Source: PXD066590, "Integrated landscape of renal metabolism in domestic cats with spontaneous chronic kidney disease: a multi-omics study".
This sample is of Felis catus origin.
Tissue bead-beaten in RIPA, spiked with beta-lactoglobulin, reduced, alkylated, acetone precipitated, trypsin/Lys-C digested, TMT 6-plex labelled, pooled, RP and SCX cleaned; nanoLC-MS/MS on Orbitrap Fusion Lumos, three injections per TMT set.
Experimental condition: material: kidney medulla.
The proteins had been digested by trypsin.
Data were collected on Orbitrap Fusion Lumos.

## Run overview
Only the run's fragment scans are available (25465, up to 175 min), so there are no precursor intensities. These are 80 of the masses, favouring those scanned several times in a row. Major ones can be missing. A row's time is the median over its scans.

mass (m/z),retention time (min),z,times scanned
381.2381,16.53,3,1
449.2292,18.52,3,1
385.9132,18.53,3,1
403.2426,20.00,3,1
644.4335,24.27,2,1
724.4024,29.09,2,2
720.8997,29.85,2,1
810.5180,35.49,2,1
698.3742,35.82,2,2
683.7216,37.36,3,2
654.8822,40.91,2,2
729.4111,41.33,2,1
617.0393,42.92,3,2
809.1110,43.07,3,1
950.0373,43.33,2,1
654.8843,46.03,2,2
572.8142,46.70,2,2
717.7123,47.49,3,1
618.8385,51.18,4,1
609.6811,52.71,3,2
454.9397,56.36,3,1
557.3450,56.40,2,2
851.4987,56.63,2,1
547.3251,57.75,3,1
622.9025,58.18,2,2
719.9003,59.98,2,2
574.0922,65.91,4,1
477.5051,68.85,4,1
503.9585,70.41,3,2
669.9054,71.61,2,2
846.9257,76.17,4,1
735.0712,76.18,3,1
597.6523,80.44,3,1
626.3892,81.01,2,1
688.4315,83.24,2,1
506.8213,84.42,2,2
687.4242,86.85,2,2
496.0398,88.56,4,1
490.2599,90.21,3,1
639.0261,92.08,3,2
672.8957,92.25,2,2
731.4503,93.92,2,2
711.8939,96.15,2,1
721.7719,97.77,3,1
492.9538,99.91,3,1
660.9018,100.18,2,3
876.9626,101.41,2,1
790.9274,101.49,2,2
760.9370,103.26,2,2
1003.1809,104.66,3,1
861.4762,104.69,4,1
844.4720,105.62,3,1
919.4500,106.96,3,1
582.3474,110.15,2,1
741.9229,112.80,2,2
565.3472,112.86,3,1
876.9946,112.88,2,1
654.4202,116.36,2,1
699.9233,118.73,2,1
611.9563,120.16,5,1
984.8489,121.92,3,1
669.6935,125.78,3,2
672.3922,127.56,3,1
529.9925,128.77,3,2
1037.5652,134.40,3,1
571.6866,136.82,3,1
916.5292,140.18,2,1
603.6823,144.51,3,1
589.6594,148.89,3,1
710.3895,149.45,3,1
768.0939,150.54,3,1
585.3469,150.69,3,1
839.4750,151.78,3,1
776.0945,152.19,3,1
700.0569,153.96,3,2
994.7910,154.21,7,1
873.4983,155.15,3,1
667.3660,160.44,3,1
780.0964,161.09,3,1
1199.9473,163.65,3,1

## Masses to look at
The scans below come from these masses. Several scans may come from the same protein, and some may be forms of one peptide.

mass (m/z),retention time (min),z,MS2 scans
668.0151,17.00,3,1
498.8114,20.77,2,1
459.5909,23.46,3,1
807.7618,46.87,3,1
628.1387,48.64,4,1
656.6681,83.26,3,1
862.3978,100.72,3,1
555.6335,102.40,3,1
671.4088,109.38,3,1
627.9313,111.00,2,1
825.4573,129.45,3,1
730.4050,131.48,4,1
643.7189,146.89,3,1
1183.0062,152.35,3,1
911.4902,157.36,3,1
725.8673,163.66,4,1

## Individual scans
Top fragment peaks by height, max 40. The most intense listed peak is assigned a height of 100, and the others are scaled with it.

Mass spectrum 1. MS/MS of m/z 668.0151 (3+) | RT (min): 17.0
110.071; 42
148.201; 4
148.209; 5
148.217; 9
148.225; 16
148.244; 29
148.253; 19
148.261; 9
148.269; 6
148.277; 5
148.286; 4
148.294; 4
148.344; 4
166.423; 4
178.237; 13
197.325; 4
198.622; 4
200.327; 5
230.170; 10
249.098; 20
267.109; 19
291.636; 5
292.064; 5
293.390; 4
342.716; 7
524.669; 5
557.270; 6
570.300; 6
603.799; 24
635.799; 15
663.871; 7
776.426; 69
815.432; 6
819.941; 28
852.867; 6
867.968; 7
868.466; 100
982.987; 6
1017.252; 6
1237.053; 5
Annotation: 868.466: y14(2+), 776.426: y12(2+), 110.071: H immonium, 819.941: y13(2+), 249.098: b2-H2O, 267.109: b2, 230.170: cleaved tag, 663.871: y10(2+), 570.300: y5
Leading candidate: [+42.0106]-SHPSPQTK[+229.1629]PSNPSNPR [0.90]

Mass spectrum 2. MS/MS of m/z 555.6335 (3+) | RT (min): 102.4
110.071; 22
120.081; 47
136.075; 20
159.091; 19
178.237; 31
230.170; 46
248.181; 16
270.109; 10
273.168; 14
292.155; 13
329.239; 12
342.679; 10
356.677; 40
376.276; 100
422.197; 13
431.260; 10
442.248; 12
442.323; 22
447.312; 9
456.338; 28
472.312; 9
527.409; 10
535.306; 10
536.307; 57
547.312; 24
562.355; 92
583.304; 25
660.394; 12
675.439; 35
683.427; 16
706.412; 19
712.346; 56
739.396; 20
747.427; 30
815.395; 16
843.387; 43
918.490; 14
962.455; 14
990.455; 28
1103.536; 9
Annotation: 376.276: y1, 562.355: y2, 712.346: b4, 120.081: F immonium, 230.170: cleaved tag, 843.387: b5, 356.677: b4(2+), 675.439: y3, 990.455: b6, 583.304: b3, 110.071: H immonium, 159.091: W immonium, 815.395: a5, 273.168: y2-NH3(2+), 962.455: a6, 292.155: b3(2+), 422.197: b5(2+), 1103.536: b7
Leading candidate: [+229.1629]-HTDEMFLWK[+229.1629] [0.99]

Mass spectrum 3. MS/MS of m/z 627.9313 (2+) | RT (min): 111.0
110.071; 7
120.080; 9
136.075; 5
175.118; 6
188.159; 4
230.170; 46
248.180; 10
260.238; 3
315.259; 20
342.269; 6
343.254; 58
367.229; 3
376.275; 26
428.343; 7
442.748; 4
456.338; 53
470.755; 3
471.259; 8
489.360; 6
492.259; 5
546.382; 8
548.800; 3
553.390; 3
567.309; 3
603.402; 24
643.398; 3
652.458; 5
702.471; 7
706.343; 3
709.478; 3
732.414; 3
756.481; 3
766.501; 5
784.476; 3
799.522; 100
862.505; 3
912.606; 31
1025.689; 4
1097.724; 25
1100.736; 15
Annotation: 799.522: y6, 343.254: b1, 456.338: b2, 230.170: cleaved tag, 912.606: y7, 376.275: y1, 603.402: y4, 315.259: a1, 546.382: y3, 428.343: a2, 702.471: y5, 489.360: y2, 652.458: b4, 766.501: b6, 553.390: b3, 709.478: b5
Leading candidate: [+229.1629]-ILPVGGIK[+229.1629] [0.95]

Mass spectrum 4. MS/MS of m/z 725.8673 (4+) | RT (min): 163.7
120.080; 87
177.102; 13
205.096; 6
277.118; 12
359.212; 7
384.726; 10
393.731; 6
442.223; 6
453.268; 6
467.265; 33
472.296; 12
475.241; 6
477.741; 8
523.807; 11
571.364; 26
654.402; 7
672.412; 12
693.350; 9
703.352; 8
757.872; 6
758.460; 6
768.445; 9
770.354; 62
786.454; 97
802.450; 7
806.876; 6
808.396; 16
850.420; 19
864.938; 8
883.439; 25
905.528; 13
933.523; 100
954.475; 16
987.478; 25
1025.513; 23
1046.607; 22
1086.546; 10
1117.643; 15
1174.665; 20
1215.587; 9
Annotation: 120.080: F immonium, 770.354: b4, 987.478: y7, 883.439: b5, 1025.513: b7, 850.420: y6, 808.396: y13(2+), 954.475: b6, 1086.546: y8, 693.350: y11(2+), 1215.587: y9, 703.352: y5, 864.938: y14(2+), 757.872: y12(2+), 475.241: y3
Leading candidate: [+229.1629]-DFYDLAAFITEGLEVHFVEHYR [0.99]

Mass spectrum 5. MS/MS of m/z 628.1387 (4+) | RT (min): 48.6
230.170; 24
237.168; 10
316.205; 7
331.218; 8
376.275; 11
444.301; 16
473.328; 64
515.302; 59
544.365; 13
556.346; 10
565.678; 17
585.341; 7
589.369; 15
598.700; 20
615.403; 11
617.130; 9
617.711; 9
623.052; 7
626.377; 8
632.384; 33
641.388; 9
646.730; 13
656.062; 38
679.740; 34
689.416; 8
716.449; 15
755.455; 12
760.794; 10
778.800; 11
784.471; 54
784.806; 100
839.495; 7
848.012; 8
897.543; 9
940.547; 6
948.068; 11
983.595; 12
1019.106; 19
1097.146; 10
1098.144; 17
Annotation: 473.328: y2, 656.062: b14(3+), 679.740: b15(3+), 632.384: b13(3+), 230.170: cleaved tag, 598.700: b12(3+), 1019.106: b15(2+), 565.678: b11(3+), 444.301: b2, 716.449: y5, 544.365: y3, 755.455: b9-NH3(2+), 376.275: y1, 615.403: y4, 948.068: b13(2+), 237.168: y2(2+), 897.543: b12(2+), 848.012: b11(2+), 689.416: y15(3+), 331.218: b1, 839.495: b11-NH3(2+), 585.341: b8(2+)
Leading candidate: [+229.1629]-TIPITREEK[+229.1629]PAVTAAPK[+229.1629] [0.99]

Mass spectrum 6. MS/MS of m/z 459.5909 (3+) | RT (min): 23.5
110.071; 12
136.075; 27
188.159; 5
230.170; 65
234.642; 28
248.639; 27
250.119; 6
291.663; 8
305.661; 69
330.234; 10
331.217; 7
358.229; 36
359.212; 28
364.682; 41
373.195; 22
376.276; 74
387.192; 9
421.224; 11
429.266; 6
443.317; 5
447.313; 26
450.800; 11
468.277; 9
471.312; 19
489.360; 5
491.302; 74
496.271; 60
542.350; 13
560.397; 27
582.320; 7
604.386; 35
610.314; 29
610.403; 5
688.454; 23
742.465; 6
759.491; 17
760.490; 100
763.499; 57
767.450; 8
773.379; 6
Annotation: 376.276: y1, 491.302: y2, 305.661: b3(2+), 230.170: cleaved tag, 496.271: b2, 604.386: y3, 610.314: b3, 359.212: b1, 136.075: Y immonium, 248.639: b2(2+), 110.071: H immonium, 387.192: b4(2+), 468.277: a2, 767.450: y4, 331.217: a1, 582.320: a3, 773.379: b4
Leading candidate: [+229.1629]-EHNYIDK[+229.1629] [0.99]

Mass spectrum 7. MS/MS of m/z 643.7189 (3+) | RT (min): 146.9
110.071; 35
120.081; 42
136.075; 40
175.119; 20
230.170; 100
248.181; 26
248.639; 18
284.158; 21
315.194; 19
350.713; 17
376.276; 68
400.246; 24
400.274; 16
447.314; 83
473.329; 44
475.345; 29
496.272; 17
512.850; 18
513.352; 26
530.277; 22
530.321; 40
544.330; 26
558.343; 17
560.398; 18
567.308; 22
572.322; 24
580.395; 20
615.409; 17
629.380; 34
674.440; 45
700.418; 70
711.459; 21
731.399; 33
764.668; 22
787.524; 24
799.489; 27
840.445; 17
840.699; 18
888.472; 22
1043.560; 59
Annotation: 230.170: cleaved tag, 447.314: y2, 700.418: b5, 376.276: y1, 1043.560: b8, 674.440: y4, 473.329: a3, 629.380: b4, 799.489: b6, 787.524: y5, 560.398: y3, 400.274: b2
Leading candidate: [+229.1629]-VATQAVEDVLNIAK[+229.1629] [0.99]

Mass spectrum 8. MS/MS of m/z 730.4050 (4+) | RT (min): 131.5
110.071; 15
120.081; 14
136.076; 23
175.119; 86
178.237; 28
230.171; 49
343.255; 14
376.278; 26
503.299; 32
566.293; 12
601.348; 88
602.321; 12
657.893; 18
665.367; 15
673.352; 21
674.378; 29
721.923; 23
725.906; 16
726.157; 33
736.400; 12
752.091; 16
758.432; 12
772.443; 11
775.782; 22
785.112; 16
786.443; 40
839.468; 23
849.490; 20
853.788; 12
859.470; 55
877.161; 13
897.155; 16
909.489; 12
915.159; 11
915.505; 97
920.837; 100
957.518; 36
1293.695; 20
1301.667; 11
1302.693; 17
Annotation: 915.505: b19(3+), 601.348: b6(2+), 175.119: y1, 859.470: y14(2+), 230.171: cleaved tag, 786.443: b9(2+), 957.518: b12(2+), 726.157: parent-NH3(4+), 503.299: y8(2+), 674.378: y11(2+), 136.076: Y immonium, 839.468: b17(3+), 721.923: b8(2+), 849.490: y7, 657.893: b7(2+), 725.906: parent-H2O(4+), 785.112: b16(3+), 752.091: b15(3+), 665.367: y5, 343.255: b1, 877.161: b18(3+), 566.293: y4, 736.400: y6
Leading candidate: [+229.1629]-LQEK[+229.1629]EDLQELNDRLAVYIDR [0.99]

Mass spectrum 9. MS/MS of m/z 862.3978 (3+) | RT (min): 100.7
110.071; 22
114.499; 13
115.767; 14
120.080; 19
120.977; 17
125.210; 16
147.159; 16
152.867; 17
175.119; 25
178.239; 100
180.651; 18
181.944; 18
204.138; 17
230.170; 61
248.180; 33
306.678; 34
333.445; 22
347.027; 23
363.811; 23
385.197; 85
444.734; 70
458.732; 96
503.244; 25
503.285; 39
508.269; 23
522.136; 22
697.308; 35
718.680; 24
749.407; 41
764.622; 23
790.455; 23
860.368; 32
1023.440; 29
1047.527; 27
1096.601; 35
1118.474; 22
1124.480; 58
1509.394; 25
Annotation: 458.732: b5(2+), 385.197: b4(2+), 230.170: cleaved tag, 1124.480: y8, 503.285: b2, 697.308: y5, 860.368: y6, 1023.440: y7, 175.119: y1, 508.269: b6(2+), 110.071: H immonium, 120.080: F immonium
Leading candidate: [+229.1629]-C[+57.0215]LHEFVESQTTYYAQC[+57.0215]YR isolated at M+1 [0.99]

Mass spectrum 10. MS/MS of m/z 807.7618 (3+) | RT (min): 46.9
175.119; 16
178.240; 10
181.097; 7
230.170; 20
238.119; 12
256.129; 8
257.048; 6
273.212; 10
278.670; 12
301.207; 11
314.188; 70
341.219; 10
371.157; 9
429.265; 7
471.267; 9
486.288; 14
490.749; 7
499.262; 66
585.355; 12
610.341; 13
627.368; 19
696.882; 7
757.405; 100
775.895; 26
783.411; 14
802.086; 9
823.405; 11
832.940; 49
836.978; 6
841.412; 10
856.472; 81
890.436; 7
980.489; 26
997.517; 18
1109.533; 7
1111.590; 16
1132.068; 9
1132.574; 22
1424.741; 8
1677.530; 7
Annotation: 757.405: b6, 856.472: b7, 314.188: y5(2+), 499.262: y9(2+), 832.940: y16(2+), 980.489: y9-NH3, 230.170: cleaved tag, 627.368: y5, 997.517: y9, 175.119: y1, 1111.590: b10, 783.411: y15(2+), 486.288: b3, 610.341: y5-NH3, 238.119: PTG-H2O internal, 278.670: y4(2+), 585.355: b4, 301.207: b1, 273.212: a1, 802.086: parent-NH3(3+), 371.157: PGTD internal, 256.129: PTG internal, 490.749: y9-NH3(2+), 429.265: b2, 1109.533: y10-NH3
Leading candidate: [+229.1629]-AQGVGDVPTGLAEPGTDAPQRR [0.99]

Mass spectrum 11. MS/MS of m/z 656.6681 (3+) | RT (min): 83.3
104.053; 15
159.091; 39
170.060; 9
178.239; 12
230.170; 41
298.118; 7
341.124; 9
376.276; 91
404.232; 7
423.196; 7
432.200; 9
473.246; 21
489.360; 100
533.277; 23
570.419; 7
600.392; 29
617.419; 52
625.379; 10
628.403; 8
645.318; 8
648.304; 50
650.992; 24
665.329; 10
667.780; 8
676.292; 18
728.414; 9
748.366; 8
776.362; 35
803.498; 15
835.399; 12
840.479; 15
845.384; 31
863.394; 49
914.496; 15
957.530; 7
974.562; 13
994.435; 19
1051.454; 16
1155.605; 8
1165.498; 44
Annotation: 489.360: y2, 376.276: y1, 617.419: y3, 648.304: b4, 863.394: b6, 1165.498: b9, 230.170: cleaved tag, 159.091: W immonium, 776.362: b5, 845.384: b6-H2O, 600.392: y3-NH3, 650.992: parent-NH3(3+), 533.277: b3, 994.435: b7, 1051.454: b8, 104.053: M immonium, 803.498: y4, 974.562: y6, 835.399: a6, 748.366: a5, 404.232: b2, 957.530: y6-NH3
Leading candidate: [+229.1629]-SSEDQSMGNWQIK[+229.1629] [0.99]

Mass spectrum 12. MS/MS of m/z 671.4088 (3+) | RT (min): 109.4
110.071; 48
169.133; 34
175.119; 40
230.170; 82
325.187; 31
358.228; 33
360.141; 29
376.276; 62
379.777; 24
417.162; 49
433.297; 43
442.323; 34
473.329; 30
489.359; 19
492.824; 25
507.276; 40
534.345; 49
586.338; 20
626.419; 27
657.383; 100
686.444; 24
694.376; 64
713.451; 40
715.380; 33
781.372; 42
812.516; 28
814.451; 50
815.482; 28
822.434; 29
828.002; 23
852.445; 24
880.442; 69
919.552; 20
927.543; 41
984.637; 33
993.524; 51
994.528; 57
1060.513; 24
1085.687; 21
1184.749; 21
Annotation: 230.170: cleaved tag, 814.451: b5, 534.345: y7-H2O(2+), 927.543: b6, 175.119: y1, 358.228: b1, 984.637: y6, 715.380: b4, 492.824: y6(2+), 379.777: y4(2+), 828.002: y12(2+), 1085.687: y7, 586.338: b3, 919.552: b12(2+)
Leading candidate: [+229.1629]-QVEEVLTPEILK[+229.1629]R [0.99]

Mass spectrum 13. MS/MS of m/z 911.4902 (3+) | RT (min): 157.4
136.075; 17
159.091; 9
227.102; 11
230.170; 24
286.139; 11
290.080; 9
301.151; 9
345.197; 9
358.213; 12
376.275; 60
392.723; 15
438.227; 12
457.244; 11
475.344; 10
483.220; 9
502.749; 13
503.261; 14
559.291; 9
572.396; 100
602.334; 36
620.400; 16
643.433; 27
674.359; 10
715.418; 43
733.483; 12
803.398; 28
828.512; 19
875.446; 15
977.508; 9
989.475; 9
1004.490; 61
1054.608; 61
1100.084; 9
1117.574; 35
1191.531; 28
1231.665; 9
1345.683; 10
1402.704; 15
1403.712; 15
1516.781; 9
Annotation: 572.396: y3, 1054.608: y8, 1004.490: b7, 376.275: y1, 715.418: b5, 602.334: b4, 1117.574: b8, 643.433: y4, 230.170: cleaved tag, 828.512: y6, 136.075: Y immonium, 1403.712: b11 M+1, 875.446: b6, 1402.704: b11, 503.261: b3, 227.102: PE internal, 286.139: IN[+0.9840]G internal, 475.344: y2, 1345.683: b10, 483.220: PEGQA internal, 345.197: b1, 290.080: C[+57.0215]E internal
Leading candidate: [+229.1629]-DGTVLC[+57.0215]ELIN[+0.9840]GLYPEGQAPVK[+229.1629] [0.98]

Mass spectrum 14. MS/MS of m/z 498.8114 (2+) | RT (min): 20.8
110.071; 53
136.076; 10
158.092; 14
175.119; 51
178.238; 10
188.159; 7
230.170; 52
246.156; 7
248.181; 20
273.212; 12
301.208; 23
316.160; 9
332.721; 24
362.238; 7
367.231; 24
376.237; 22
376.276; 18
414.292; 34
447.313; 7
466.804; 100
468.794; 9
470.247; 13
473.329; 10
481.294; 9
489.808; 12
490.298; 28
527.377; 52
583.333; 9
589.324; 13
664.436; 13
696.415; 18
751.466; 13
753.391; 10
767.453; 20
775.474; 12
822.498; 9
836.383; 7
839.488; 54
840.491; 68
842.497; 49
Annotation: 110.071: H immonium, 230.170: cleaved tag, 527.377: b3, 175.119: y1, 414.292: b2, 490.298: parent-NH3(2+), 367.231: b5-H2O(2+), 332.721: b4(2+), 301.208: b1, 376.237: b5(2+), 696.415: y6, 158.092: y1-NH3, 751.466: b5, 664.436: b4, 470.247: y4, 273.212: a1, 489.808: parent-H2O(2+), 822.498: b6, 583.333: y5, 316.160: y3-NH3, 246.156: y2
Leading candidate: [+229.1629]-ALLHSAR [0.80]; alternatively another sequence or form [0.20]

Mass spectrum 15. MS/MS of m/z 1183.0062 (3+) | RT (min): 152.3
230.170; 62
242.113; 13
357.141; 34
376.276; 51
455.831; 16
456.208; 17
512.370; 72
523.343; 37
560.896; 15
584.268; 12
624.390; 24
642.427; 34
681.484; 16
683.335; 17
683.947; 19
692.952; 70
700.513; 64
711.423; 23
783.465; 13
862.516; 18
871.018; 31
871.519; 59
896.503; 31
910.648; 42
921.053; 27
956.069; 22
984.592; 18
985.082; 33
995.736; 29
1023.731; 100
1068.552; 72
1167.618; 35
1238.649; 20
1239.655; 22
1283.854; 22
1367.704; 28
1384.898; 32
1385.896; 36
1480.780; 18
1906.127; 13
Annotation: 1023.731: b5, 1068.552: y8, 512.370: b5(2+), 692.952: b8(2+), 700.513: b2, 230.170: cleaved tag, 871.519: b12(2+) M+1, 376.276: y1, 910.648: b4, 523.343: y2, 1385.896: b8 M+1, 1167.618: y9, 357.141: PGSD internal, 642.427: b7(2+), 1384.898: b8, 871.018: b12(2+), 896.503: y6, 995.736: a5, 1367.704: y11, 624.390: y3, 711.423: y4, 1239.655: y10 M+1, 1283.854: b7, 956.069: b14(2+), 1238.649: y10, 683.947: b8-H2O(2+), 1480.780: y12, 456.208: PGSDV internal, 455.831: b4(2+), 681.484: K[+229.1629]PLL internal, 560.896: b6(2+), 242.113: PGS internal
Leading candidate: [+229.1629]-IK[+229.1629]PLLPYTPGSDVAGVIEAVGDNASTFK[+229.1629] [0.99]

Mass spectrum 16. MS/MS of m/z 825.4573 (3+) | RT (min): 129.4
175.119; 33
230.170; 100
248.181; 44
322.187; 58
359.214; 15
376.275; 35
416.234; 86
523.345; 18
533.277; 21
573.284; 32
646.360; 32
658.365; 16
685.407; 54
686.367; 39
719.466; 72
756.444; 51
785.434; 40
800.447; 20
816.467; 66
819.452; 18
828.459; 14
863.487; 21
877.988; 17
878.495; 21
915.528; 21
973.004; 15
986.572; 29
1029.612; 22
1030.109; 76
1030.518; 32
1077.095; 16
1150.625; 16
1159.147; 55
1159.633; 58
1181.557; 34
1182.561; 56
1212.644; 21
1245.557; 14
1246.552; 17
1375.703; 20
Annotation: 230.170: cleaved tag, 816.467: b6, 322.187: y2, 175.119: y1, 646.360: b4, 986.572: b8, 915.528: b7, 533.277: b3, 1212.644: y8, 1375.703: y9, 819.452: parent-H2O(3+), 1150.625: b17(2+), 1077.095: b16(2+), 359.214: b1
Leading candidate: [+229.1629]-ESSIIGVALYSSTK[+229.1629]EEFR [0.99]
Probable co-eluting peptide: [+229.1629]-LEGGVAC[+57.0215]NVVPATM[+15.9949]SASFDFR, charge 3, m/z 825.07; its peaks: 685.407: b5, 756.444: b6, 1030.518: b8, 1245.557: y11

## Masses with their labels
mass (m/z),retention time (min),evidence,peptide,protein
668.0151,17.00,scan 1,[+42.0106]-SHPSPQTK[+229.1629]PSNPSNPR,PPID
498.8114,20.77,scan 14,[+229.1629]-ALLHSAR (uncertain),"CRYZ, if the peptide is right"
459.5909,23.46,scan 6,[+229.1629]-EHNYIDK[+229.1629],CRYZ
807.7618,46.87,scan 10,[+229.1629]-AQGVGDVPTGLAEPGTDAPQRR,PPM1F
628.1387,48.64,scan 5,[+229.1629]-TIPITREEK[+229.1629]PAVTAAPK[+229.1629],CRYAB
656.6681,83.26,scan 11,[+229.1629]-SSEDQSMGNWQIK[+229.1629],LMNA
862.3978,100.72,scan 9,[+229.1629]-C[+57.0215]LHEFVESQTTYYAQC[+57.0215]YR isolated at M+1,SH3GLB2
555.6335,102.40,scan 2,[+229.1629]-HTDEMFLWK[+229.1629],PPM1F
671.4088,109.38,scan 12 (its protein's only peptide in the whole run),[+229.1629]-QVEEVLTPEILK[+229.1629]R,SERPINA4 (rests on one peptide)
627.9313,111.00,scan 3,[+229.1629]-ILPVGGIK[+229.1629],LONP1
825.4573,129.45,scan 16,[+229.1629]-ESSIIGVALYSSTK[+229.1629]EEFR,CRYZ
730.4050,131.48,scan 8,[+229.1629]-LQEK[+229.1629]EDLQELNDRLAVYIDR,LMNA
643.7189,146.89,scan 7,[+229.1629]-VATQAVEDVLNIAK[+229.1629],NADK2
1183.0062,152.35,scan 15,[+229.1629]-IK[+229.1629]PLLPYTPGSDVAGVIEAVGDNASTFK[+229.1629],CRYZ
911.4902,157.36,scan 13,[+229.1629]-DGTVLC[+57.0215]ELIN[+0.9840]GLYPEGQAPVK[+229.1629],TAGLN2
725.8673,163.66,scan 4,[+229.1629]-DFYDLAAFITEGLEVHFVEHYR,LONP1

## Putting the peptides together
- Scans 2 and 10: 2 peptides of PPM-type phosphatase domain-containing protein (PPM1F, A0ABI8A8B7). These scans cover residues 237-245 and 424-445 of its 445 residues.
- Scans 3 and 4: 2 peptides of Lon protease homolog, mitochondrial (LONP1, A0ABI7ZML1). These scans cover residues 890-897 and 920-941 of its 960 residues.
- Scans 6, 15 and 16: 3 peptides of Enoyl reductase (ER) domain-containing protein (CRYZ, A0ABI7XTE9). These scans cover residues 82-109, 223-229 and 284-301 of its 351 residues. Scan 14 may belong here too.
- Scans 8 and 11: 2 peptides of Lamin A/C (LMNA, A0ABI7X8J7). These scans cover residues 29-48 and 458-470 of its 634 residues.